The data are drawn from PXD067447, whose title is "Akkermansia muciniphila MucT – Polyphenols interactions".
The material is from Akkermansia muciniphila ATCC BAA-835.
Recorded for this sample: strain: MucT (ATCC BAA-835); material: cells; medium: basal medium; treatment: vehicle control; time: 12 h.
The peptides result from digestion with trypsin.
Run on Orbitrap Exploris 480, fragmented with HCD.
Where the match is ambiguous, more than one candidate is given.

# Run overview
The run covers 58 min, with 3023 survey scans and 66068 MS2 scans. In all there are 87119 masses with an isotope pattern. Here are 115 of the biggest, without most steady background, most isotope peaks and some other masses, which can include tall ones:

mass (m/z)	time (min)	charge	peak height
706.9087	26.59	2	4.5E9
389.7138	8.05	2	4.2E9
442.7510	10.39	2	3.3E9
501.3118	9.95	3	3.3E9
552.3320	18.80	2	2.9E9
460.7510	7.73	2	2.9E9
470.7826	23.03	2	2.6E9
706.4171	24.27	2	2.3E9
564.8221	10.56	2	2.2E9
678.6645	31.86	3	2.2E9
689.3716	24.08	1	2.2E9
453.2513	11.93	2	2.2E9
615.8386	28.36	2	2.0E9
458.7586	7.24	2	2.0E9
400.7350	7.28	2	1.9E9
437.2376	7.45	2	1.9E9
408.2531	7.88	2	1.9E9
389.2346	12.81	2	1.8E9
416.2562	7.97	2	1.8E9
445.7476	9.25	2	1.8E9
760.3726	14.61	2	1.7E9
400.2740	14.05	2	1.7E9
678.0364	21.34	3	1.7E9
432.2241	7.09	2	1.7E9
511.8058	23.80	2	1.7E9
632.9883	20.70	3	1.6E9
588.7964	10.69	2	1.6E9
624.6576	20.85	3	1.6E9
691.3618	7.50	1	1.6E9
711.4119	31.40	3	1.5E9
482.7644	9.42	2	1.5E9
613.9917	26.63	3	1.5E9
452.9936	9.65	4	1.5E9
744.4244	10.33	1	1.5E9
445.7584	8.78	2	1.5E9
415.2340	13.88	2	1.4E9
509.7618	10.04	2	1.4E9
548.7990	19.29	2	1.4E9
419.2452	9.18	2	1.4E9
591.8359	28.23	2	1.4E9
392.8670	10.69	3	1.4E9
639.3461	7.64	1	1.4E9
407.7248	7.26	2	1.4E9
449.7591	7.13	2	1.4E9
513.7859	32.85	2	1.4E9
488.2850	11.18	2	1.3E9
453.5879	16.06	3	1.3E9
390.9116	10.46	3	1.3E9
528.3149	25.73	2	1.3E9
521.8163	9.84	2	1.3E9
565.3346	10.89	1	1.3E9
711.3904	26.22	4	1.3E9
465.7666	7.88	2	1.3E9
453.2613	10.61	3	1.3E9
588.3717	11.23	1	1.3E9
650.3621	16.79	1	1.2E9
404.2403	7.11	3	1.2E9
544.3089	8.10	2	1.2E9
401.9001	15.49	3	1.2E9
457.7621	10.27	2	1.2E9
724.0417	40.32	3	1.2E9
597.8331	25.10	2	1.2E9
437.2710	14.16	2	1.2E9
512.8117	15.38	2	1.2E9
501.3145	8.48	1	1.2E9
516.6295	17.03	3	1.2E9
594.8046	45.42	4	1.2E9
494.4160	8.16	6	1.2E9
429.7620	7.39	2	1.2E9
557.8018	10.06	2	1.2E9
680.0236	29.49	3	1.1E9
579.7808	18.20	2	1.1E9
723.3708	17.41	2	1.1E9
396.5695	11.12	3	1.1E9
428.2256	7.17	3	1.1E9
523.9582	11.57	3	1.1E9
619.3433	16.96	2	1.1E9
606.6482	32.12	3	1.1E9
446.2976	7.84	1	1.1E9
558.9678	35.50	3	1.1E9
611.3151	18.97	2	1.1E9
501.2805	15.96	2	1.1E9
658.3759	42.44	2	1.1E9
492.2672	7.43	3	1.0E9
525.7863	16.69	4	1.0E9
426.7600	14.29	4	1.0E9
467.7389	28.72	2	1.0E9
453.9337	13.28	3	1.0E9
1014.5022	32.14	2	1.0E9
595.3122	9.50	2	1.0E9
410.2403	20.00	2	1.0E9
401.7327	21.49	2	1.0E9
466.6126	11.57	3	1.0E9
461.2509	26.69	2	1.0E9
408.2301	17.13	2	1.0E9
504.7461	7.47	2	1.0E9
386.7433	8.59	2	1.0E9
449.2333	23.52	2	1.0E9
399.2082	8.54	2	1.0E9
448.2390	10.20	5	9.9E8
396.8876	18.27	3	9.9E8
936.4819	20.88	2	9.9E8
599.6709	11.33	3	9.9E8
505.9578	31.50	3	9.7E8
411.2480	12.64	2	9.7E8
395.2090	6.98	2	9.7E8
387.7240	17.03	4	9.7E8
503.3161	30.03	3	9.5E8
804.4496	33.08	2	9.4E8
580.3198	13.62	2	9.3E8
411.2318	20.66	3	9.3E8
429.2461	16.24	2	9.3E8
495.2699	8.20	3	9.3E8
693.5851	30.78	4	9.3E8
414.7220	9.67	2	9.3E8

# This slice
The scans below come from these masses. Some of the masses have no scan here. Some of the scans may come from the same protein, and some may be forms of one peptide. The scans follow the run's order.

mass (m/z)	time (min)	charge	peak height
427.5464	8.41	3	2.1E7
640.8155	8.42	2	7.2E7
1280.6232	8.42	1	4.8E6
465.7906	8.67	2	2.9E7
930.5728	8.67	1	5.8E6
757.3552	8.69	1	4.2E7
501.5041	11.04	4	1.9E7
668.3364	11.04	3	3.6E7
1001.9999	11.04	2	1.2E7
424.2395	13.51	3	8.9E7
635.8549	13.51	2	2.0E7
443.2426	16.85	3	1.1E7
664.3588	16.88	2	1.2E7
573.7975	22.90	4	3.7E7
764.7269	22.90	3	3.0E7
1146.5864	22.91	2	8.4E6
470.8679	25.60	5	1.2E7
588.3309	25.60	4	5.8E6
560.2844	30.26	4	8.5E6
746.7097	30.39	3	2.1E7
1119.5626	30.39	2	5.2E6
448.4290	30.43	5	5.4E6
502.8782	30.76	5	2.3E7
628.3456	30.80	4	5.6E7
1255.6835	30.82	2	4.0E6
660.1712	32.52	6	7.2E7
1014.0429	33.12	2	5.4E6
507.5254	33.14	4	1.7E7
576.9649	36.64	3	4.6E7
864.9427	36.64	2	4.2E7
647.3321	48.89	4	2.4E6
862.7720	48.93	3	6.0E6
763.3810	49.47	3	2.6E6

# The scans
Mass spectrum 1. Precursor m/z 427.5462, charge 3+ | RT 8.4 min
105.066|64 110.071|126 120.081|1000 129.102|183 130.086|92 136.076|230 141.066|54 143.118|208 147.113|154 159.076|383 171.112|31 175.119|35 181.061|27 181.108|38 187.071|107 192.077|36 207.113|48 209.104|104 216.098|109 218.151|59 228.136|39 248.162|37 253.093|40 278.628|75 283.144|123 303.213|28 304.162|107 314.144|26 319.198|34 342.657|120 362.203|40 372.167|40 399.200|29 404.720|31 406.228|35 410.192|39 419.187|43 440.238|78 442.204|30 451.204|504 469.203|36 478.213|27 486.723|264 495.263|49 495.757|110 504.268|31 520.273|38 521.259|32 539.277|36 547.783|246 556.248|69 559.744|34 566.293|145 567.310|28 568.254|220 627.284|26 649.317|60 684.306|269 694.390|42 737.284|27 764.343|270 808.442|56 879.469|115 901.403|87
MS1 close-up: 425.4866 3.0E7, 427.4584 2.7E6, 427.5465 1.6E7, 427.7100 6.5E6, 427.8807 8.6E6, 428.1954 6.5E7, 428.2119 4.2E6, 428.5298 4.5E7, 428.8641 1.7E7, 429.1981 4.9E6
Best hit: DASQANKGFNTK [firm, 99%]
Matched peaks: 147.113 (y1); 248.162 (y2); 362.203 (y3); 566.293 (y5); 694.390 (y6); 404.720 (y7++); 879.469 (y8); 440.238 (y8++); 504.268 (y9++); 547.783 (y10++); 187.071 (b2); 129.102 (y1-H2O); 130.086 (y1-NH3); 495.263 (y9-H2O++); 495.757 (y9-NH3++); 159.076 (a2); 216.098 (int(SQ)); 314.144 (int(QAN)); 120.081 (imm. F)
Likely interfering peptide: FYAHDENSTAK, 3+, precursor 428.20. Ions: 218.151 (y2); 319.198 (y3); 406.228 (y4); 520.273 (y5); 649.317 (y6); 764.343 (y7); 901.403 (y8)

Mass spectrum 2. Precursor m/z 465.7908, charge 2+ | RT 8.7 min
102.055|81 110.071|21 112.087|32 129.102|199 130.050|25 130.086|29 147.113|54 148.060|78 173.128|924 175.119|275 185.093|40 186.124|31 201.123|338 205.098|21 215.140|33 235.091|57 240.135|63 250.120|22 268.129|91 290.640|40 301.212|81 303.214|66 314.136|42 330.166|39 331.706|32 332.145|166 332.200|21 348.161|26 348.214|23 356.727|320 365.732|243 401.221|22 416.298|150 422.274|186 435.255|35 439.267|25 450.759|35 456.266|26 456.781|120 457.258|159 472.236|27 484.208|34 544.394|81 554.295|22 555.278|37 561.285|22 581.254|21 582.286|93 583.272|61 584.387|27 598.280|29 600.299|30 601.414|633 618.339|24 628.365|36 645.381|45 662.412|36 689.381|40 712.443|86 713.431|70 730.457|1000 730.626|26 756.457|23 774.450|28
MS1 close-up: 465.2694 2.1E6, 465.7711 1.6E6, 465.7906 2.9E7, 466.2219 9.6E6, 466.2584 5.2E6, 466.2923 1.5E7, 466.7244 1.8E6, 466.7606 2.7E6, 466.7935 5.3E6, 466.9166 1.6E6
Best hit: SLEGKLKR [firm, 99%]
Matched peaks: 175.119 (y1); 303.214 (y2); 416.298 (y3); 544.394 (y4); 601.414 (y5); 301.212 (y5++); 730.457 (y6); 365.732 (y6++); 422.274 (y7++); 201.123 (b2); 330.166 (b3); 628.365 (b6); 756.457 (b7); 584.387 (y5-NH3); 712.443 (y6-H2O); 713.431 (y6-NH3); 356.727 (y6-H2O++); 173.128 (a2); 456.781 (precursor-H2O++); 186.124 (int(GK)); 102.055 (imm. E); 112.087 (imm. R-NH3)

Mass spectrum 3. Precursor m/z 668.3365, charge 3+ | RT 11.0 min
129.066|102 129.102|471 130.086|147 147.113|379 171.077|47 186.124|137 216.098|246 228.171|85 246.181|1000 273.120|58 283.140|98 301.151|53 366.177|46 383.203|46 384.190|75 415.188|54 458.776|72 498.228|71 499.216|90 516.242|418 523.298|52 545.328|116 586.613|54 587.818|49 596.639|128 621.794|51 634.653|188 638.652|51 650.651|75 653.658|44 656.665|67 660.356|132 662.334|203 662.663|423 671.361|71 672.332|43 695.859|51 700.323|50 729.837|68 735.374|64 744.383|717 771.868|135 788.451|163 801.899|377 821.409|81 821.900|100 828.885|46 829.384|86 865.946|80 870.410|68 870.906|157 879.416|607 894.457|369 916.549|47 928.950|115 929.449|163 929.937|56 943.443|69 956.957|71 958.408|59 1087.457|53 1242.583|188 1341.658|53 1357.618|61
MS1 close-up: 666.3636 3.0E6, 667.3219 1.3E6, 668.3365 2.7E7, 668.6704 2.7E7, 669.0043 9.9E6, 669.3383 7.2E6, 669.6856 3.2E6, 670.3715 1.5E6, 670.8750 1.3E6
Best hit: TNGKDPSEEEKKDLADVK [firm, 99%]
Matched peaks: 147.113 (y1); 246.181 (y2); 545.328 (y5); 660.356 (y6); 788.451 (y7); 916.549 (y8); 458.776 (y8++); 523.298 (y9++); 587.818 (y10++); 695.859 (y12++); 744.383 (y13++); 801.899 (y14++); 865.946 (y15++); 894.457 (y16++); 596.639 (y16+++); 634.653 (y17+++); 216.098 (b2); 273.120 (b3); 516.242 (b5); 700.323 (b7); 415.188 (b8++); 958.408 (b9); 1087.457 (b10); 672.332 (b12++); 729.837 (b13++); 821.900 (b15++); 879.416 (b16++); 928.950 (b17++); 129.102 (y1-H2O); 130.086 (y1-NH3); 228.171 (y2-H2O); 735.374 (y13-H2O++); 383.203 (b4-H2O); 384.190 (b4-NH3); 498.228 (b5-H2O); 499.216 (b5-NH3); 870.410 (b16-H2O++); 870.906 (b16-NH3++); 662.334 (precursor-H2O+++); 662.663 (precursor-NH3+++); 186.124 (int(GK)); 301.151 (int(GKD)); 929.449 (b17++ isotope)

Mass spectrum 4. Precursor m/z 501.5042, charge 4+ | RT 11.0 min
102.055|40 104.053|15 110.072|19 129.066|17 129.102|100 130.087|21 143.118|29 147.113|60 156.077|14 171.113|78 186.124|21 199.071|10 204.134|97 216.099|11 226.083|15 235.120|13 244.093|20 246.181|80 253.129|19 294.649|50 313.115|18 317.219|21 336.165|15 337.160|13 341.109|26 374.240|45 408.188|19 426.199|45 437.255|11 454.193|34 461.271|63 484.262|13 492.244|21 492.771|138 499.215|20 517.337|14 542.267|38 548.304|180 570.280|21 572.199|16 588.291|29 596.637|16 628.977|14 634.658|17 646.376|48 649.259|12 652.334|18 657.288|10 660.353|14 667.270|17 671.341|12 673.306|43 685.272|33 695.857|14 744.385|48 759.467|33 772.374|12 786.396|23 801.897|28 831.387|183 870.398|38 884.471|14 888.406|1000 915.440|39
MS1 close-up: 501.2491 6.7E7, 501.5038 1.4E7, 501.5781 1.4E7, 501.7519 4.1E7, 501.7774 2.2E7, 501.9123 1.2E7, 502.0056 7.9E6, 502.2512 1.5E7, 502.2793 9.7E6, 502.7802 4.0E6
Same neutral mass as scan 3, at another charge and at about the same time. Shared peaks include that scan's y1, y2, y6, y12++, y13++, y14++, y16+++ and y17+++.
Best hit: TNGKDPSEEEKKDLADVK [good, 90%]
Matched peaks: 147.113 (y1); 246.181 (y2); 660.353 (y6); 652.334 (y11++); 695.857 (y12++); 744.385 (y13++); 801.897 (y14++); 596.637 (y16+++); 634.658 (y17+++); 216.099 (b2); 786.396 (b14++); 129.102 (y1-H2O); 130.087 (y1-NH3); 199.071 (b2-NH3); 499.215 (b5-NH3); 870.398 (b16-H2O++); 102.055 (imm. E)
Likely interfering peptide: ERQQMLEPHTPH, 3+, precursor 501.58. Ions: 156.077 (y1); 253.129 (y2); 542.267 (b4); 588.291 (y5); 673.306 (b5); 915.440 (b7)

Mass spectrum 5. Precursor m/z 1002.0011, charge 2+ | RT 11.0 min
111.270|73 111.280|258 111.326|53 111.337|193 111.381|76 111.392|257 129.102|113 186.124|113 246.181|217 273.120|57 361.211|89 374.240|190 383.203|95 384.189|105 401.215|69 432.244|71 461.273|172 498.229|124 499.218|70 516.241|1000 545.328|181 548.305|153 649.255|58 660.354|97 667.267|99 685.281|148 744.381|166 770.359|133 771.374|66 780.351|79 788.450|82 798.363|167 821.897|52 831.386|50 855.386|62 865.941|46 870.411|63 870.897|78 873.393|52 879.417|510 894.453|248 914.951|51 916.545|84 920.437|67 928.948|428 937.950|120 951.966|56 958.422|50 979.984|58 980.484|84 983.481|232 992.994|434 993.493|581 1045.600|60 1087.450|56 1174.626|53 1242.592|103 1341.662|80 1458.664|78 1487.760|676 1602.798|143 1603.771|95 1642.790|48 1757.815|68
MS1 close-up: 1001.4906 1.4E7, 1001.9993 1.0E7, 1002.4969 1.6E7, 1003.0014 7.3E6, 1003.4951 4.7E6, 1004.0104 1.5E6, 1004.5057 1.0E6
The same neutral mass as scan 3, in a different charge state and at about the same time. Recurring here: that scan's y2, y5, y6, y7, y8, y13++, y15++ and y16++.
Best hit: TNGKDPSEEEKKDLADVK [firm, 99%]
Matched peaks: 246.181 (y2); 361.211 (y3); 432.244 (y4); 545.328 (y5); 660.354 (y6); 788.450 (y7); 916.545 (y8); 1045.600 (y9); 1174.626 (y10); 1487.760 (y13); 744.381 (y13++); 1602.798 (y14); 865.941 (y15++); 894.453 (y16++); 273.120 (b3); 401.215 (b4); 516.241 (b5); 958.422 (b9); 1087.450 (b10); 1458.664 (b13); 1642.790 (b15); 821.897 (b15++); 1757.815 (b16); 879.417 (b16++); 928.948 (b17++); 129.102 (y1-H2O); 383.203 (b4-H2O); 384.189 (b4-NH3); 498.229 (b5-H2O); 499.218 (b5-NH3); 870.411 (b16-H2O++); 870.897 (b16-NH3++); 920.437 (b17-NH3++); 992.994 (precursor-H2O++); 993.493 (precursor-NH3++); 186.124 (int(GK))

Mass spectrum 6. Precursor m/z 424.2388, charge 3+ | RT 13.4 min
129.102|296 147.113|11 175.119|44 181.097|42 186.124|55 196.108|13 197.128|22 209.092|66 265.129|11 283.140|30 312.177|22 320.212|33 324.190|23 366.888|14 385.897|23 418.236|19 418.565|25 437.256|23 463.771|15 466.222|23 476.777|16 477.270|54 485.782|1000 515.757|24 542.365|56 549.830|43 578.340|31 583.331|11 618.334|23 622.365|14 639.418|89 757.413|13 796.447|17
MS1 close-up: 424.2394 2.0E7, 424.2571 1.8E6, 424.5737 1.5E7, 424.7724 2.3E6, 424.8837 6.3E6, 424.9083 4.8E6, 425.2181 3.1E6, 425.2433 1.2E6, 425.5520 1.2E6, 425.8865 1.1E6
Best hit: DGKPVRGWTVR [firm, 99%]
Matched peaks: 175.119 (y1); 618.334 (y5); 437.256 (y7++); 485.782 (y8++); 324.190 (y8+++); 549.830 (y9++); 366.888 (y9+++); 578.340 (y10++); 385.897 (y10+++); 757.413 (y6-NH3); 476.777 (y8-H2O++); 477.270 (y8-NH3++); 283.140 (b3-H2O); 418.236 (precursor-H2O+++); 418.565 (precursor-NH3+++); 186.124 (int(GK)); 197.128 (int(PV))

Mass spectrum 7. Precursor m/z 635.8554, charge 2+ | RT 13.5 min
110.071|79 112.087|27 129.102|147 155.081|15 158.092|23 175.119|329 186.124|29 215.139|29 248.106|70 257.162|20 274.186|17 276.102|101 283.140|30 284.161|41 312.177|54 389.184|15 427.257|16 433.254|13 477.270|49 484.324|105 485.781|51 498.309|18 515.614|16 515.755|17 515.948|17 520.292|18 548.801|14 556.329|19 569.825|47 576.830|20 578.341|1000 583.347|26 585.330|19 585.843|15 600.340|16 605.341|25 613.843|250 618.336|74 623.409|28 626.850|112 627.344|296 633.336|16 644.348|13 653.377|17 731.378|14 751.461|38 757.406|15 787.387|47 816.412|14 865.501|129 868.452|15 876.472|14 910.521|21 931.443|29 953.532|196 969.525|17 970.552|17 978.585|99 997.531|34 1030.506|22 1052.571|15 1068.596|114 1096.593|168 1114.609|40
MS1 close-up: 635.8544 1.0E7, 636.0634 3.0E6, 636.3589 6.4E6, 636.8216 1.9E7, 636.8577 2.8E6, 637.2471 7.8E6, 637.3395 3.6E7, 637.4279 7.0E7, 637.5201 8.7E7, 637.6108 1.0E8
Same neutral mass as scan 6, in a different charge state and at about the same time. The peaks in common include that scan's y1, y5, y8++ and y10++.
Best hit: DGKPVRGWTVR [firm, 99%]
Matched peaks: 175.119 (y1); 274.186 (y2); 618.336 (y5); 970.552 (y8); 485.781 (y8++); 578.341 (y10++); 653.377 (b6); 997.531 (b9); 1096.593 (b10); 548.801 (b10++); 158.092 (y1-NH3); 257.162 (y2-NH3); 757.406 (y6-NH3); 953.532 (y8-NH3); 477.270 (y8-NH3++); 569.825 (y10-NH3++); 283.140 (b3-H2O); 969.525 (a9); 1068.596 (a10); 626.850 (precursor-H2O++); 627.344 (precursor-NH3++); 186.124 (int(GK)); 112.087 (imm. R-NH3)

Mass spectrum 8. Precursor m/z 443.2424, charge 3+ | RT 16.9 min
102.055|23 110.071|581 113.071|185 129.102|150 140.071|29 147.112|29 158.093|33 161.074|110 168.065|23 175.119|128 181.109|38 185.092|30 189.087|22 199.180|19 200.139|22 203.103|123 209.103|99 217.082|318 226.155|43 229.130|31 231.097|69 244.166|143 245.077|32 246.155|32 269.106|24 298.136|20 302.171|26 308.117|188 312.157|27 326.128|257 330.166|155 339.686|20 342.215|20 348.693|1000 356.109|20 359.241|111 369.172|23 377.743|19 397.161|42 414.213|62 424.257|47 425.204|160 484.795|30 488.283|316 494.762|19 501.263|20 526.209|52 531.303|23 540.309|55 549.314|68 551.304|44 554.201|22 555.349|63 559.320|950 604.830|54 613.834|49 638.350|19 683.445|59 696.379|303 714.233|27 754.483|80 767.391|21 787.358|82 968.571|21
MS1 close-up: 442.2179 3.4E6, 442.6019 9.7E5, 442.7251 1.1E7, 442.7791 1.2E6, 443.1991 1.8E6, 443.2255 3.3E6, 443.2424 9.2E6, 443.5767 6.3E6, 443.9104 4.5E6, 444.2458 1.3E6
Best hit: TEEDVAKLPTPK [good, 90%]
Matched peaks: 147.112 (y1); 244.166 (y2); 555.349 (y5); 683.445 (y6); 754.483 (y7); 377.743 (y7++); 968.571 (y9); 484.795 (y9++); 549.314 (y10++); 613.834 (y11++); 231.097 (b2); 129.102 (y1-H2O); 226.155 (y2-H2O); 424.257 (y4-H2O); 540.309 (y10-H2O++); 604.830 (y11-H2O++); 203.103 (a2); 102.055 (imm. E)

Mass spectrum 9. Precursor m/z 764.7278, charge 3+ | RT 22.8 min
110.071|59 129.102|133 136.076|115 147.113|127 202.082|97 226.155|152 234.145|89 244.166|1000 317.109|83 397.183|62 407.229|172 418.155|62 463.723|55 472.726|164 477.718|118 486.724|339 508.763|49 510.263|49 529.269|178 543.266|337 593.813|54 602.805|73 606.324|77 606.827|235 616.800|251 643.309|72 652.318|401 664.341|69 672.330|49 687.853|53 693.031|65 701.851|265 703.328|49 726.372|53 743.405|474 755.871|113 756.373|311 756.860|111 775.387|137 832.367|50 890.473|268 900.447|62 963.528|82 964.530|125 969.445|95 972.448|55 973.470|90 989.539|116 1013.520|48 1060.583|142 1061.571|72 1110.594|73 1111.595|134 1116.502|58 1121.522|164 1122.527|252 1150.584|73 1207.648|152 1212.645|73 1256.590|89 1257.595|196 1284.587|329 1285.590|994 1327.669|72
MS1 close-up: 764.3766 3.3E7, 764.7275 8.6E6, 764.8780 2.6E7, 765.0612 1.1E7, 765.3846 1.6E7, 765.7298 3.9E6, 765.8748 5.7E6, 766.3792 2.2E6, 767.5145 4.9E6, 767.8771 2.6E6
Best hit: TDHRHTSHLFAVFPGNQISK [good, 90%]
Matched peaks: 147.113 (y1); 234.145 (y2); 743.405 (y7); 890.473 (y8); 989.539 (y9); 1060.583 (y10); 1207.648 (y11); 972.448 (b8); 486.724 (b8++); 543.266 (b9++); 616.800 (b10++); 652.318 (b11++); 701.851 (b12++); 775.387 (b13++); 973.470 (b17++); 129.102 (y1-H2O); 726.372 (y7-NH3); 477.718 (b8-H2O++); 643.309 (b11-H2O++); 900.447 (b16-H2O++); 397.183 (int(PGNQ)); 510.263 (int(PGNQI)); 110.071 (imm. H)
Likely interfering peptide: SNDTFSERLAYPK, 2+, precursor 764.37. Ions: 202.082 (b2); 244.166 (y2); 317.109 (b3); 407.229 (y3); 418.155 (b4); 963.528 (y8); 1110.594 (y9); 1121.522 (b10); 1284.587 (b11)

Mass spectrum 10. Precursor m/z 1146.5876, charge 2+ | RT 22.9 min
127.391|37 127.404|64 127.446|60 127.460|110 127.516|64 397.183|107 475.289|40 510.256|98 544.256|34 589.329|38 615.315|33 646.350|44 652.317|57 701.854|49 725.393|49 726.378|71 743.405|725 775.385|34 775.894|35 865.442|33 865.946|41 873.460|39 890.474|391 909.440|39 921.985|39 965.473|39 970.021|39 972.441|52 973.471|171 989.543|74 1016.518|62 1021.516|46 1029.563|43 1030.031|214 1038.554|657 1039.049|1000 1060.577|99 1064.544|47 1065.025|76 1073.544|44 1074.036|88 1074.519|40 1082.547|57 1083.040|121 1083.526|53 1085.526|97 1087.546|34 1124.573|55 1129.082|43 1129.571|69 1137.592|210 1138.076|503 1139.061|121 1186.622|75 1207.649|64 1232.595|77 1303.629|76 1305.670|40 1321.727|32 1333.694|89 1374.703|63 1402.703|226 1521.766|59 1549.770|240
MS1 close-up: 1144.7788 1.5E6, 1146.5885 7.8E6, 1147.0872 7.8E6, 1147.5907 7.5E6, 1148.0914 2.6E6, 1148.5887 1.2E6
Same neutral mass as scan 9, in a different charge state and at about the same time. The peaks in common include scan 9's b12++, b13++, b17++, y7, y8, y9, y10 and y11.
Best hit: TDHRHTSHLFAVFPGNQISK [firm, 99%]
Matched peaks: 475.289 (y4); 589.329 (y5); 646.350 (y6); 743.405 (y7); 890.474 (y8); 989.543 (y9); 1060.577 (y10); 1207.649 (y11); 970.021 (y17++); 1038.554 (y18++); 972.441 (b8); 1085.526 (b9); 1232.595 (b10); 1303.629 (b11); 652.317 (b11++); 1402.703 (b12); 701.854 (b12++); 1549.770 (b13); 775.385 (b13++); 909.440 (b16++); 973.471 (b17++); 1073.544 (b19++); 725.393 (y7-H2O); 726.378 (y7-NH3); 1087.546 (y19-NH3++); 1021.516 (b18-NH3++); 1065.025 (b19-NH3++); 1374.703 (a12); 1521.766 (a13); 1137.592 (precursor-H2O++); 1138.076 (precursor-NH3++); 397.183 (int(PGNQ)); 1039.049 (y18++ isotope)

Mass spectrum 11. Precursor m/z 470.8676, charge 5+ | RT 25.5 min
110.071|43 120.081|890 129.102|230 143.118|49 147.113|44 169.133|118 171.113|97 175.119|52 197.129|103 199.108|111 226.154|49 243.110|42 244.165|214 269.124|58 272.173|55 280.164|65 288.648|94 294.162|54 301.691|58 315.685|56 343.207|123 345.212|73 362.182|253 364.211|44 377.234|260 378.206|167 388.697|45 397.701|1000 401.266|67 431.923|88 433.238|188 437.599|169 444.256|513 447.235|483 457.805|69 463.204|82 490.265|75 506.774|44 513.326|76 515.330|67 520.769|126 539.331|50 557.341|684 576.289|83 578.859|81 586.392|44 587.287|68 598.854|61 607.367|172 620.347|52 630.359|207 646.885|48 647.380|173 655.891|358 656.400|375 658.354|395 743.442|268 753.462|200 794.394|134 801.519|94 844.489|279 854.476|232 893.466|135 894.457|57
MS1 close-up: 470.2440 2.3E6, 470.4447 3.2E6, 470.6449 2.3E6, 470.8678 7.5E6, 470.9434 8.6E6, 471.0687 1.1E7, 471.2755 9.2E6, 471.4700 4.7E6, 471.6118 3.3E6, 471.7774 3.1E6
Best hit: HTSHLFAVFPGNQISKLKTPK [firm, 99%]
Matched peaks: 147.113 (y1); 244.165 (y2); 345.212 (y3); 586.392 (y5); 801.519 (y7); 401.266 (y7++); 457.805 (y8++); 578.859 (y10++); 607.367 (y11++); 655.891 (y12++); 437.599 (y12+++); 463.204 (b4); 576.289 (b5); 288.648 (b5++); 362.182 (b6++); 794.394 (b7); 397.701 (b7++); 893.466 (b8); 447.235 (b8++); 520.769 (b9++); 129.102 (y1-H2O); 226.154 (y2-H2O); 513.326 (y9-NH3++); 598.854 (y11-NH3++); 646.885 (y12-H2O++); 647.380 (y12-NH3++); 388.697 (b7-H2O++); 143.118 (int(AV-CO)); 171.113 (int(AV)); 199.108 (int(TP)); 243.110 (int(NQ)); 269.124 (int(PGN)); 110.071 (imm. H); 120.081 (imm. F)
Likely interfering peptide: VKDFPAPVLTAPR, 3+, precursor 470.94. Ions: 175.119 (y1); 272.173 (y2); 343.207 (y3); 444.256 (y4); 490.265 (b4); 557.341 (y5); 658.354 (b6); 753.462 (y7); 854.476 (b8)

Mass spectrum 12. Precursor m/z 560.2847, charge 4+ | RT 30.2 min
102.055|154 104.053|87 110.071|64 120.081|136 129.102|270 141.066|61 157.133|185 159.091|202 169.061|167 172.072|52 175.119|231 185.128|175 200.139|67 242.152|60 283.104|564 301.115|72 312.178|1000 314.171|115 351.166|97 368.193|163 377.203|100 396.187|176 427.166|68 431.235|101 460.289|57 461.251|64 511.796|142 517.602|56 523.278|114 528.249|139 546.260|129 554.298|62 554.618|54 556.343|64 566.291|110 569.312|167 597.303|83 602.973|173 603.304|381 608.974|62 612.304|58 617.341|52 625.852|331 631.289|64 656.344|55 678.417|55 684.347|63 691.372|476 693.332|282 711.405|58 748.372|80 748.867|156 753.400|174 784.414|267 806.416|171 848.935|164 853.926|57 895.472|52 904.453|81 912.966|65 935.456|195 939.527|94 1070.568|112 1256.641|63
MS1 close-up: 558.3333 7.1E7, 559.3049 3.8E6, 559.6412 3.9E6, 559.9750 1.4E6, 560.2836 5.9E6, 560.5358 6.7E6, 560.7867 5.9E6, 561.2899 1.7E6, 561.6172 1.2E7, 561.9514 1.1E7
Best hit: EGNLQEWMIDRIPKTDHR [firm, 99%]
Matched peaks: 175.119 (y1); 312.178 (y2); 528.249 (y4); 656.344 (y5); 753.400 (y6); 377.203 (y6++); 511.796 (y8++); 569.312 (y9++); 625.852 (y10++); 691.372 (y11++); 461.251 (y11+++); 784.414 (y12++); 523.278 (y12+++); 848.935 (y13++); 566.291 (y13+++); 912.966 (y14++); 608.974 (y14+++); 301.115 (b3); 617.341 (y10-NH3++); 904.453 (y14-NH3++); 169.061 (b2-H2O); 283.104 (b3-H2O); 396.187 (b4-H2O); 102.055 (a1); 172.072 (int(GN)); 242.152 (int(LQ)); 104.053 (imm. M); 110.071 (imm. H); 159.091 (imm. W)
Likely interfering peptide: ALELFDAGGAR, 2+, precursor 560.29. Ions: 185.128 (b2); 314.171 (b3); 431.235 (y5); 546.260 (y6); 693.332 (y7); 806.416 (y8); 935.456 (y9)

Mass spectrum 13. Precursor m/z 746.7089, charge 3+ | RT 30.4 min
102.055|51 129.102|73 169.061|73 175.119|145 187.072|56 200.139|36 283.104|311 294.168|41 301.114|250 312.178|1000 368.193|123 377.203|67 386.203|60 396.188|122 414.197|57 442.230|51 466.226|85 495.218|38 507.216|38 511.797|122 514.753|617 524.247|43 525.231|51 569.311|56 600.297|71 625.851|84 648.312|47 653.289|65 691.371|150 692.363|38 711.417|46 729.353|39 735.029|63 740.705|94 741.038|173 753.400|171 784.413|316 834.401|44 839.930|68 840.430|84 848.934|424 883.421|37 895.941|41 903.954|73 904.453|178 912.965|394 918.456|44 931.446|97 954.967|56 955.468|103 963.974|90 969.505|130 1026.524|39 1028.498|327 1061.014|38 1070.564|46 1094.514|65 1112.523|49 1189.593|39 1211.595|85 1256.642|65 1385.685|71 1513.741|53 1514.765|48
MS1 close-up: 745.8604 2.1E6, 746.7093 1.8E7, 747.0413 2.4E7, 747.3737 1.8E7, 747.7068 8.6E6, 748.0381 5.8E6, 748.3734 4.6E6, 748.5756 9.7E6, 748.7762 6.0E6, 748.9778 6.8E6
Same neutral mass as scan 12, in a different charge state and at about the same time. Recurring here: scan 12's y6++, y8++, y9++, y10++, y11++, y12++, y13++ and y14++.
Best hit: EGNLQEWMIDRIPKTDHR [firm, 99%]
Matched peaks: 175.119 (y1); 312.178 (y2); 753.400 (y6); 377.203 (y6++); 511.797 (y8++); 569.311 (y9++); 625.851 (y10++); 691.371 (y11++); 784.413 (y12++); 848.934 (y13++); 912.965 (y14++); 969.505 (y15++); 1026.524 (y16++); 187.072 (b2); 301.114 (b3); 414.197 (b4); 963.974 (b16++); 294.168 (y2-H2O); 839.930 (y13-H2O++); 903.954 (y14-H2O++); 904.453 (y14-NH3++); 169.061 (b2-H2O); 283.104 (b3-H2O); 396.188 (b4-H2O); 524.247 (b5-H2O); 525.231 (b5-NH3); 653.289 (b6-H2O); 954.967 (b16-H2O++); 955.468 (b16-NH3++); 102.055 (a1); 386.203 (a4); 740.705 (precursor-H2O+++); 741.038 (precursor-NH3+++); 442.230 (int(PKTD)); 840.430 (y13-H2O++ isotope)
Likely interfering peptide: GKGEDIPADAGTVPPWMTPSGR, 3+, precursor 747.03. Ions: 600.297 (b6); 648.312 (y6); 883.421 (b9); 931.446 (y8); 1028.498 (y9); 1112.523 (b12); 1211.595 (b13)

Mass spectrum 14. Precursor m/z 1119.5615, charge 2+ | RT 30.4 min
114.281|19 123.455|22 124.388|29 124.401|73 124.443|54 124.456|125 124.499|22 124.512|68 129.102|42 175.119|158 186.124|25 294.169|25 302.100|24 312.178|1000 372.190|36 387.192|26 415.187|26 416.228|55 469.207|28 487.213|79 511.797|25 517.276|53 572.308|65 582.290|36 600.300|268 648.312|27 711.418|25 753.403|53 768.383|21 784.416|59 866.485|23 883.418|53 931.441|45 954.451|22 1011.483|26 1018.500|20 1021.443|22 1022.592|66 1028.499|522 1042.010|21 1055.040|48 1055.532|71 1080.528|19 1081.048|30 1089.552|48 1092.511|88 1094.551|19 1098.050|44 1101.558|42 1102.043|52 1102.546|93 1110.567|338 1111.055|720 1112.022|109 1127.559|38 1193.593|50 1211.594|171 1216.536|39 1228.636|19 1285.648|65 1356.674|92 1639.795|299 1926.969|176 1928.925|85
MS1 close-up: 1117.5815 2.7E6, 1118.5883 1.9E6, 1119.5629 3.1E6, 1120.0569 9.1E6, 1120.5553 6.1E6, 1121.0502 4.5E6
The same neutral mass as scan 12, in a different charge state and at about the same time. Shared peaks include that scan's y1, y2, y6 and y12++.
Best hit: EGNLQEWMIDRIPKTDHR [good, 90%]
Matched peaks: 175.119 (y1); 312.178 (y2); 753.403 (y6); 866.485 (y7); 1022.592 (y8); 784.416 (y12++); 1055.040 (y17++); 1216.536 (b10); 1926.969 (b16); 294.169 (y2-H2O); 1110.567 (precursor-H2O++); 1111.055 (precursor-NH3++)
Likely interfering peptide: GKGEDIPADAGTVPPWMTPSGR, 2+, precursor 1120.04. Ions: 186.124 (b2); 372.190 (b4); 416.228 (y4); 487.213 (b5); 517.276 (y5); 600.300 (b6); 648.312 (y6); 883.418 (b9); 954.451 (b10); 1011.483 (b11); 1028.499 (y9); 1211.594 (b13); 1285.648 (y12); 1356.674 (y13); 1639.795 (y16)

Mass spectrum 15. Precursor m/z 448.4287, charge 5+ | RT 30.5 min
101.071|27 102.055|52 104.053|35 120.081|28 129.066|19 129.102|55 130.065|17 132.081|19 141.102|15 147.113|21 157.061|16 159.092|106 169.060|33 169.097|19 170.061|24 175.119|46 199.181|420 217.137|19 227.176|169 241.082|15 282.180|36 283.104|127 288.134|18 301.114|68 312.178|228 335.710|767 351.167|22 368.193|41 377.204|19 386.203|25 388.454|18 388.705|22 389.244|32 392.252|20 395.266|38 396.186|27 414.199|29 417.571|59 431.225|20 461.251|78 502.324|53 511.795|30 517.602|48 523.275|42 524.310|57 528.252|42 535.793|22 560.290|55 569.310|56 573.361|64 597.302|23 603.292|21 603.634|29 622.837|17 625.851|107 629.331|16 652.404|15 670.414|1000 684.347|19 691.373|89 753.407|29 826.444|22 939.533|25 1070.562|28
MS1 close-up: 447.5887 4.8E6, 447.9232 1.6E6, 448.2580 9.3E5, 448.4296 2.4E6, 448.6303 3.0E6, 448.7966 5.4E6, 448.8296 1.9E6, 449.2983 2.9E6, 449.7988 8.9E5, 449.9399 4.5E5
The same neutral mass as scan 14, at another charge and at about the same time. The peaks in common include that scan's y1, y2 and y6.
Best hit: EGNLQEWMIDRIPKTDHR [firm, 99%]
Matched peaks: 175.119 (y1); 312.178 (y2); 528.252 (y4); 753.407 (y6); 377.204 (y6++); 511.795 (y8++); 569.310 (y9++); 625.851 (y10++); 417.571 (y10+++); 691.373 (y11++); 461.251 (y11+++); 523.275 (y12+++); 301.114 (b3); 414.199 (b4); 169.060 (b2-H2O); 283.104 (b3-H2O); 396.186 (b4-H2O); 102.055 (a1); 386.203 (a4); 101.071 (imm. Q); 104.053 (imm. M); 159.092 (imm. W)
Likely interfering peptide: LLPALLEK, 2+, precursor 448.80. Ions: 147.113 (y1); 227.176 (b2); 395.266 (b4); 502.324 (y4); 573.361 (y5); 670.414 (y6)

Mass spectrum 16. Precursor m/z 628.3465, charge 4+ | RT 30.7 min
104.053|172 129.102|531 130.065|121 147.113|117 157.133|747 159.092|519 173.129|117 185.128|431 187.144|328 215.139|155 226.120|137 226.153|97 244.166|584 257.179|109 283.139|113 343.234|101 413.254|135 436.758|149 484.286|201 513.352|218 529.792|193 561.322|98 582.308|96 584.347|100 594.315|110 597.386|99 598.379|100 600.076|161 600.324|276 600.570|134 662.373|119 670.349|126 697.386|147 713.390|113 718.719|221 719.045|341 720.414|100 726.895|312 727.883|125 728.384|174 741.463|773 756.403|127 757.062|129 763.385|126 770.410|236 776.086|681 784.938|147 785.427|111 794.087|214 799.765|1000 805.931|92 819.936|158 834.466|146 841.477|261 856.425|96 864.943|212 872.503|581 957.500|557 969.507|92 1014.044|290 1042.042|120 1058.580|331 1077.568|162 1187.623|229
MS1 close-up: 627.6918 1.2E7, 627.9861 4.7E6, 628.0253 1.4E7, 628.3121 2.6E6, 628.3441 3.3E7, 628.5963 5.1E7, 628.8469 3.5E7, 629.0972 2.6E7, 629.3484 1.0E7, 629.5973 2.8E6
Best hit: LAGNKIGKEGNLQEWMIDRIPK [firm, 99%]
Matched peaks: 147.113 (y1); 244.166 (y2); 513.352 (y4); 257.179 (y4++); 741.463 (y6); 872.503 (y7); 436.758 (y7++); 1058.580 (y8); 529.792 (y8++); 1187.623 (y9); 594.315 (y9++); 864.943 (y14++); 957.500 (y16++); 1014.044 (y17++); 776.086 (y20+++); 799.765 (y21+++); 600.076 (y21++++); 185.128 (b2); 484.286 (b5); 662.373 (b13++); 726.895 (b14++); 819.936 (b15++); 1077.568 (b19++); 756.403 (b20+++); 129.102 (y1-H2O); 856.425 (y14-NH3++); 157.133 (a2); 413.254 (int(GNKI)); 104.053 (imm. M); 159.092 (imm. W); 600.324 (y21++++ isotope); 600.570 (y21++++ 2nd isotope)

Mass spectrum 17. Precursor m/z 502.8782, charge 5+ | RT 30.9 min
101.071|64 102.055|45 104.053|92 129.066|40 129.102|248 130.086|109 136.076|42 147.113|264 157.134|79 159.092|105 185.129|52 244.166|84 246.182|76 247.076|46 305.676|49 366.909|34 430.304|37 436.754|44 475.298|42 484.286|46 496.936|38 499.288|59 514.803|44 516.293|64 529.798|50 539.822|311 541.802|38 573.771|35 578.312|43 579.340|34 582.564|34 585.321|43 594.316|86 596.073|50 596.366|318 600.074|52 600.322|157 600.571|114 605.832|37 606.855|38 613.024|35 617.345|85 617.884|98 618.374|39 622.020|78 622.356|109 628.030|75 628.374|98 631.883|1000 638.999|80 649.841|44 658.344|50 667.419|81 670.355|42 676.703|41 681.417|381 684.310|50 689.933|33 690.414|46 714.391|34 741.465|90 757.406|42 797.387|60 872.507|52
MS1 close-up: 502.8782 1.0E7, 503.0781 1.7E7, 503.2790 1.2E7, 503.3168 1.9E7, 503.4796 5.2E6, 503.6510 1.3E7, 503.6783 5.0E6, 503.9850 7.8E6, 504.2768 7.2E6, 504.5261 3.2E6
The same neutral mass as scan 16, in a different charge state and at about the same time. The peaks in common include that scan's b5, y1, y2, y6, y7, y7++, y8++ and y9++.
Best hit: LAGNKIGKEGNLQEWMIDRIPK [firm, 99%]
Matched peaks: 147.113 (y1); 244.166 (y2); 628.374 (y5); 741.465 (y6); 872.507 (y7); 436.754 (y7++); 529.798 (y8++); 594.316 (y9++); 658.344 (y10++); 185.129 (b2); 484.286 (b5); 541.802 (b11++); 129.102 (y1-H2O); 130.086 (y1-NH3); 649.841 (y10-NH3++); 157.134 (a2); 101.071 (imm. Q); 102.055 (imm. E); 104.053 (imm. M); 159.092 (imm. W)

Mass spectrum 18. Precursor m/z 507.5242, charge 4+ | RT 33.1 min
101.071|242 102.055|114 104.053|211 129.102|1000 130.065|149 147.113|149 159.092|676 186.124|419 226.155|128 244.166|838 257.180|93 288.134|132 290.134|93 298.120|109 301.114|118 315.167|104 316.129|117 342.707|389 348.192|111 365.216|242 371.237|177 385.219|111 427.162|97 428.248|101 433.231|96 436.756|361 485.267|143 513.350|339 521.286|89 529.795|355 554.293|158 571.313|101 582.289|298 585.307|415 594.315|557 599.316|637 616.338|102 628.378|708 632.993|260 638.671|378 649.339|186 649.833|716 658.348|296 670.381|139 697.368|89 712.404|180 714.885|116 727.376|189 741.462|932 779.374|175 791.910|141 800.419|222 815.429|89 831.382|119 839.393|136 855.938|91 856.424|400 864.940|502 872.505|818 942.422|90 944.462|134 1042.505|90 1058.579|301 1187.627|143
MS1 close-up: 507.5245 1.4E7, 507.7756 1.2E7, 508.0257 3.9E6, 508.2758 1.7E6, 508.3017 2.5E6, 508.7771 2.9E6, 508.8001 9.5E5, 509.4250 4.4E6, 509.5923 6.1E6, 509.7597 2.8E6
Compared with scan 17, this peptide measures about 483.29 Da lighter. The peaks in common include scan 17's y2, y5, y6, y7, y7++, y8++, y9++ and y10++.
Best hit: IGKEGNLQEWMIDRIPK [firm, 99%]
Matched peaks: 147.113 (y1); 244.166 (y2); 513.350 (y4); 257.180 (y4++); 628.378 (y5); 741.462 (y6); 371.237 (y6++); 872.505 (y7); 436.756 (y7++); 1058.579 (y8); 529.795 (y8++); 1187.627 (y9); 594.315 (y9++); 658.348 (y10++); 714.885 (y11++); 800.419 (y13++); 864.940 (y14++); 638.671 (y16+++); 428.248 (b4); 485.267 (b5); 599.316 (b6); 712.404 (b7); 129.102 (y1-H2O); 226.155 (y2-H2O); 521.286 (y8-NH3++); 585.307 (y9-H2O++); 649.339 (y10-H2O++); 649.833 (y10-NH3++); 791.910 (y13-NH3++); 855.938 (y14-H2O++); 856.424 (y14-NH3++); 582.289 (b6-NH3); 348.192 (b7-NH3++); 186.124 (int(GK)); 288.134 (int(EW-CO)); 298.120 (int(EW-H2O)); 301.114 (int(EGN)); 315.167 (int(GKE)); 316.129 (int(EW)); 385.219 (int(IDR)); 101.071 (imm. Q); 102.055 (imm. E); 104.053 (imm. M); 159.092 (imm. W)

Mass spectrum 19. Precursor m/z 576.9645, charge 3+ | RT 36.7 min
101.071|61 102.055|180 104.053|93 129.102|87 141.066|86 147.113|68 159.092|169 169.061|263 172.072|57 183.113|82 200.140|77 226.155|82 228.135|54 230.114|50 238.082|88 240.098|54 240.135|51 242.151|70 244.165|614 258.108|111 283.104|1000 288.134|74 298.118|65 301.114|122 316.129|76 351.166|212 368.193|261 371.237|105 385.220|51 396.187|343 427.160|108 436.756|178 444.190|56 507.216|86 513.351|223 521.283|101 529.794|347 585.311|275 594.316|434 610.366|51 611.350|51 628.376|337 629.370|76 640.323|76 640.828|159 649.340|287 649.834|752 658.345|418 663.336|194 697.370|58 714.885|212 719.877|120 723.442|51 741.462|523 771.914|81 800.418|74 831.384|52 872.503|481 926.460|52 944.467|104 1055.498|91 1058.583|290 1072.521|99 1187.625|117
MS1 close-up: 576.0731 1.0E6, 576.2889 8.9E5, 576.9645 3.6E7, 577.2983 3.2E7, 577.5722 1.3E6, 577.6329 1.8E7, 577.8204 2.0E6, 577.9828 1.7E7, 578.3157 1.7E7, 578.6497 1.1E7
Relative to scan 18, this peptide measures about 298.20 Da lighter. Recurring here: scan 18's y7++, y8, y8++, y9, y9++, y10++, y11++ and y13++. Moved by the same mass: that scan's b6 to 301.114 (b3 here).
Best hit: EGNLQEWMIDRIPK [firm, 99%]
Matched peaks: 147.113 (y1); 244.165 (y2); 513.351 (y4); 628.376 (y5); 741.462 (y6); 371.237 (y6++); 872.503 (y7); 436.756 (y7++); 1058.583 (y8); 529.794 (y8++); 1187.625 (y9); 594.316 (y9++); 658.345 (y10++); 714.885 (y11++); 771.914 (y12++); 800.418 (y13++); 301.114 (b3); 129.102 (y1-H2O); 226.155 (y2-H2O); 610.366 (y5-H2O); 611.350 (y5-NH3); 521.283 (y8-NH3++); 585.311 (y9-H2O++); 649.340 (y10-H2O++); 649.834 (y10-NH3++); 169.061 (b2-H2O); 283.104 (b3-H2O); 396.187 (b4-H2O); 102.055 (a1); 172.072 (int(GN)); 200.140 (int(NL-CO)); 228.135 (int(NL)); 230.114 (int(QE-CO)); 240.098 (int(QE-H2O)); 242.151 (int(LQ)); 258.108 (int(QE)); 288.134 (int(EW-CO)); 298.118 (int(EW-H2O)); 316.129 (int(EW)); 385.220 (int(IDR)); 444.190 (int(QEW)); 101.071 (imm. Q); 104.053 (imm. M); 159.092 (imm. W)

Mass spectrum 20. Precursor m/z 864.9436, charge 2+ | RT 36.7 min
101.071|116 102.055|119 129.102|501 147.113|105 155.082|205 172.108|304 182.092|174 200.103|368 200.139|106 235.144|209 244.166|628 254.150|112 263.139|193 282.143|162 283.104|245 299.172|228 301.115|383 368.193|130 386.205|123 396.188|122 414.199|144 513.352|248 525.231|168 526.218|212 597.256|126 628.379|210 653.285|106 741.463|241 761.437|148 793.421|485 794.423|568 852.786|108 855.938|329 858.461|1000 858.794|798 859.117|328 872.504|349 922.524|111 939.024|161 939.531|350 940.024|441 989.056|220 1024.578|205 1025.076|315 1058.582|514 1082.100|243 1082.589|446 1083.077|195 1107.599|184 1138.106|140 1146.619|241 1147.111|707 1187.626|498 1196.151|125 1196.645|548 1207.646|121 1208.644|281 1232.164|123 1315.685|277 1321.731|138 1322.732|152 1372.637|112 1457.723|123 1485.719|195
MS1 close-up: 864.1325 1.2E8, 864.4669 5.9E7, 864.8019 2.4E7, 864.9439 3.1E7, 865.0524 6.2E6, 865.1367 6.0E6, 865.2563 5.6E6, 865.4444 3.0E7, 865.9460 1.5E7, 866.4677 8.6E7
Same neutral mass as scan 19, at another charge and at about the same time. Recurring here: scan 19's y1, y2, y4, y5, y6, y7, y8 and y9.
Best hit: EGNLQEWMIDRIPK [firm, 99%]
Matched peaks: 147.113 (y1); 244.166 (y2); 513.352 (y4); 628.379 (y5); 741.463 (y6); 872.504 (y7); 1058.582 (y8); 1187.626 (y9); 1315.685 (y10); 301.115 (b3); 414.199 (b4); 1372.637 (b11); 1485.719 (b12); 129.102 (y1-H2O); 283.104 (b3-H2O); 396.188 (b4-H2O); 525.231 (b5-NH3); 653.285 (b6-H2O); 102.055 (a1); 386.205 (a4); 1457.723 (a12); 855.938 (precursor-H2O++); 101.071 (imm. Q)

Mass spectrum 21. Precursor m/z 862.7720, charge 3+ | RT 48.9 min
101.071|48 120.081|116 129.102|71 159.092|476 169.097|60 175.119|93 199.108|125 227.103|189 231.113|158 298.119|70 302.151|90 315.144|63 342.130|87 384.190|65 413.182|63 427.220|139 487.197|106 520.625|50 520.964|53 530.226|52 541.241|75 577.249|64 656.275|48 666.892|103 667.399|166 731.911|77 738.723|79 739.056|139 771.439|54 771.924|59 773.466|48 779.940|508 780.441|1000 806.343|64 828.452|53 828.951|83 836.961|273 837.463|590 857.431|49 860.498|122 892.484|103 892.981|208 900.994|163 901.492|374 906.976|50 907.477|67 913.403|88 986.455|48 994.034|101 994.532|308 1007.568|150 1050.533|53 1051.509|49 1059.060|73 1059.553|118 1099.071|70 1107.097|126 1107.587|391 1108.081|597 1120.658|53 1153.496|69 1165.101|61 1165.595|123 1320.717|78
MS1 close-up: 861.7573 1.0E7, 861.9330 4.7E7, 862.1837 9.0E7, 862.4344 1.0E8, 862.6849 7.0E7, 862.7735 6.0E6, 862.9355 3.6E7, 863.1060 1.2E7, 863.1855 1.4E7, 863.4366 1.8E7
Best hit: EDGVMHDQQLIAELFSNTIKAAR [tentative, 45%] or EDGVMHDQQIIAELFSNTIKAAR [tentative, 45%]
These differ only by I and L, which have the same mass.
Matched peaks (top candidate): 175.119 (y1); 773.466 (y7); 860.498 (y8); 1007.568 (y9); 1120.658 (y10); 1320.717 (y12); 1153.496 (b10); 577.249 (b10++); 101.071 (imm. Q); 120.081 (imm. F)

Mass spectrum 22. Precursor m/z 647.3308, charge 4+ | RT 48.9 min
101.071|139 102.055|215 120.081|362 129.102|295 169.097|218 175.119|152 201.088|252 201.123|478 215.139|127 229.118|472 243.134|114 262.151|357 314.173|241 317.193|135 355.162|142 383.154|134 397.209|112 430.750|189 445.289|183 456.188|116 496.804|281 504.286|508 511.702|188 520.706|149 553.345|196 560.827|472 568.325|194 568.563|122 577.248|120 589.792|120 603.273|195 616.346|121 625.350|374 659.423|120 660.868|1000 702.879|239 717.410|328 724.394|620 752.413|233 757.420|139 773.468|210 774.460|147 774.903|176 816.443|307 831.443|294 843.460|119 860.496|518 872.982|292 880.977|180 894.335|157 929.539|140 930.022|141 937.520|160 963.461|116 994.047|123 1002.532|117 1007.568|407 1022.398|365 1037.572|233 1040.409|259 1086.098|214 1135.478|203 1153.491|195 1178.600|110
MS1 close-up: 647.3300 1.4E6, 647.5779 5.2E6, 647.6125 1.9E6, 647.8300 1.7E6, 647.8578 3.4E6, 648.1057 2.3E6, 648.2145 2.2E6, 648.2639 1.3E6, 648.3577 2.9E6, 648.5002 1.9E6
Best hit: EDGVMHDQQLIAELFSNTIKAAR [tentative, 50%] or EDGVMHDQQIIAELFSNTIKAAR [tentative, 50%]
These differ only by I and L, which have the same mass.
Matched peaks (top candidate): 175.119 (y1); 317.193 (y3); 445.289 (y4); 659.423 (y6); 773.468 (y7); 860.496 (y8); 430.750 (y8++); 1007.568 (y9); 504.286 (y9++); 560.827 (y10++); 625.350 (y11++); 660.868 (y12++); 717.410 (y13++); 1040.409 (b9); 520.706 (b9++); 1153.491 (b10); 577.248 (b10++); 843.460 (y8-NH3); 616.346 (y11-H2O++); 383.154 (b4-H2O); 894.335 (b8-H2O); 1022.398 (b9-H2O); 511.702 (b9-H2O++); 1135.478 (b10-H2O); 102.055 (a1); 201.088 (int(AE)); 215.139 (int(TI)); 243.134 (int(EL)); 314.173 (int(IAE)); 101.071 (imm. Q); 120.081 (imm. F)

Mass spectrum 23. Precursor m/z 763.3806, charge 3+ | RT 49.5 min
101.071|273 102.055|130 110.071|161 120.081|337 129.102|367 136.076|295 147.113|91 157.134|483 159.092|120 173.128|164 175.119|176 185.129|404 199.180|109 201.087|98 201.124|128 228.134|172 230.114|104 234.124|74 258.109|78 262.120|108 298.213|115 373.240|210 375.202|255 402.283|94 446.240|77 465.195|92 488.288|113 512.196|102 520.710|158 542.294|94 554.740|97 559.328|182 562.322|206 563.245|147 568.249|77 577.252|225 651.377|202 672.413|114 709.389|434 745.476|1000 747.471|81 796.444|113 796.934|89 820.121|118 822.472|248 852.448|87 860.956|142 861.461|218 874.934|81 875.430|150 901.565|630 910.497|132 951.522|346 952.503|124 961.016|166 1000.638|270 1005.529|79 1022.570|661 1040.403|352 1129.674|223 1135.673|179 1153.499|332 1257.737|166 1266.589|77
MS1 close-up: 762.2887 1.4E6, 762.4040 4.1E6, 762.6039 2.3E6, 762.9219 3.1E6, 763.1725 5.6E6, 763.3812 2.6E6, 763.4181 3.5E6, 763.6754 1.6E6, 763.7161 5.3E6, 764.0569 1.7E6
Best hit: EDGVMHDQQLIAELFSNTIK [tentative, 45%] or EDGVMHDQQIIAELFSNTIK [tentative, 45%]
These differ only by I and L, which have the same mass.
Matched peaks (top candidate): 147.113 (y1); 562.322 (y5); 709.389 (y6); 822.472 (y7); 951.522 (y8); 520.710 (b9++); 1153.499 (b10); 577.252 (b10++); 1266.589 (b11); 129.102 (y1-H2O); 1005.529 (y9-NH3); 512.196 (b9-NH3++); 568.249 (b10-H2O++); 102.055 (a1); 101.071 (imm. Q); 110.071 (imm. H); 120.081 (imm. F)
Likely interfering peptide: ALINFLLNTQTVENGYQEVGVPFVVKR, 4+, precursor 762.92. Ions: 175.119 (y1); 185.129 (b2); 298.213 (b3); 402.283 (y3); 559.328 (b5); 672.413 (b6); 745.476 (y6); 901.565 (y8); 1000.638 (y9); 1129.674 (y10); 1257.737 (y11)

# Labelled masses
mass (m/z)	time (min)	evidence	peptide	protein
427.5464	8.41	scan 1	DASQANKGFNTK	Glycosyl hydrolase (B2UR61)
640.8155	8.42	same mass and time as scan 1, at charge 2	DASQANKGFNTK	Glycosyl hydrolase (B2UR61)
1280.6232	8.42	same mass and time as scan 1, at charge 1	DASQANKGFNTK	Glycosyl hydrolase (B2UR61)
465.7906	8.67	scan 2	SLEGKLKR	Glycosyl hydrolase (B2UR61)
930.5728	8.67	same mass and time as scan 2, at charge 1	SLEGKLKR	Glycosyl hydrolase (B2UR61)
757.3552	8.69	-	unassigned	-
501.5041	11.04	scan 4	TNGKDPSEEEKKDLADVK	Glycosyl hydrolase (B2UR61)
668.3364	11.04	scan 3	TNGKDPSEEEKKDLADVK	Glycosyl hydrolase (B2UR61)
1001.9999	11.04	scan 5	TNGKDPSEEEKKDLADVK	Glycosyl hydrolase (B2UR61)
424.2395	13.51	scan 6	DGKPVRGWTVR	Glycosyl hydrolase (B2UR61)
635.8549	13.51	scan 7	DGKPVRGWTVR	Glycosyl hydrolase (B2UR61)
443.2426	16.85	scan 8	TEEDVAKLPTPK	Glycosyl hydrolase (B2UR61)
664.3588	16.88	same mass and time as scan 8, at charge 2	TEEDVAKLPTPK	Glycosyl hydrolase (B2UR61)
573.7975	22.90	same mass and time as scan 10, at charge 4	TDHRHTSHLFAVFPGNQISK	Glycosyl hydrolase (B2UR61)
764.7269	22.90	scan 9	TDHRHTSHLFAVFPGNQISK	Glycosyl hydrolase (B2UR61)
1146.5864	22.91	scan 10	TDHRHTSHLFAVFPGNQISK	Glycosyl hydrolase (B2UR61)
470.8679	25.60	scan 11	HTSHLFAVFPGNQISKLKTPK	Glycosyl hydrolase (B2UR61)
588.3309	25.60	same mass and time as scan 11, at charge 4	HTSHLFAVFPGNQISKLKTPK	Glycosyl hydrolase (B2UR61)
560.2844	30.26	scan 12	EGNLQEWMIDRIPKTDHR	Glycosyl hydrolase (B2UR61)
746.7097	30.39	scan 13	EGNLQEWMIDRIPKTDHR	Glycosyl hydrolase (B2UR61)
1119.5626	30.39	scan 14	EGNLQEWMIDRIPKTDHR	Glycosyl hydrolase (B2UR61)
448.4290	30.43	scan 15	EGNLQEWMIDRIPKTDHR	Glycosyl hydrolase (B2UR61)
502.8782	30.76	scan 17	LAGNKIGKEGNLQEWMIDRIPK	Glycosyl hydrolase (B2UR61)
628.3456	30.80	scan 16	LAGNKIGKEGNLQEWMIDRIPK	Glycosyl hydrolase (B2UR61)
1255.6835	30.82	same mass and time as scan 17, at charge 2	LAGNKIGKEGNLQEWMIDRIPK	Glycosyl hydrolase (B2UR61)
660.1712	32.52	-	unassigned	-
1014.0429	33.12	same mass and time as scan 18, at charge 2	IGKEGNLQEWMIDRIPK	Glycosyl hydrolase (B2UR61)
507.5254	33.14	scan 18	IGKEGNLQEWMIDRIPK	Glycosyl hydrolase (B2UR61)
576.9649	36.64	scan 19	EGNLQEWMIDRIPK	Glycosyl hydrolase (B2UR61)
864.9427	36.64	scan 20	EGNLQEWMIDRIPK	Glycosyl hydrolase (B2UR61)
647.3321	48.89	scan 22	EDGVMHDQQLIAELFSNTIKAAR (I or L uncertain)	Glycosyl hydrolase (B2UR61)
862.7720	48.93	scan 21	EDGVMHDQQLIAELFSNTIKAAR (I or L uncertain)	Glycosyl hydrolase (B2UR61)
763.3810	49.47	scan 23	EDGVMHDQQLIAELFSNTIK (I or L uncertain)	Glycosyl hydrolase (B2UR61)

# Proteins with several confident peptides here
- Scans 1, 2, 3, 4, 5, 6, 7, 8, 9, 10, 11, 12, 13, 14, 15, 16, 17, 18, 19, 20, 21, 22 and 23: 13 peptides of Glycosyl hydrolase (Amuc_1120, B2UR61). These scans cover residues 316-327, 420-442, 511-528, 546-568 and 579-633 of its 796 residues.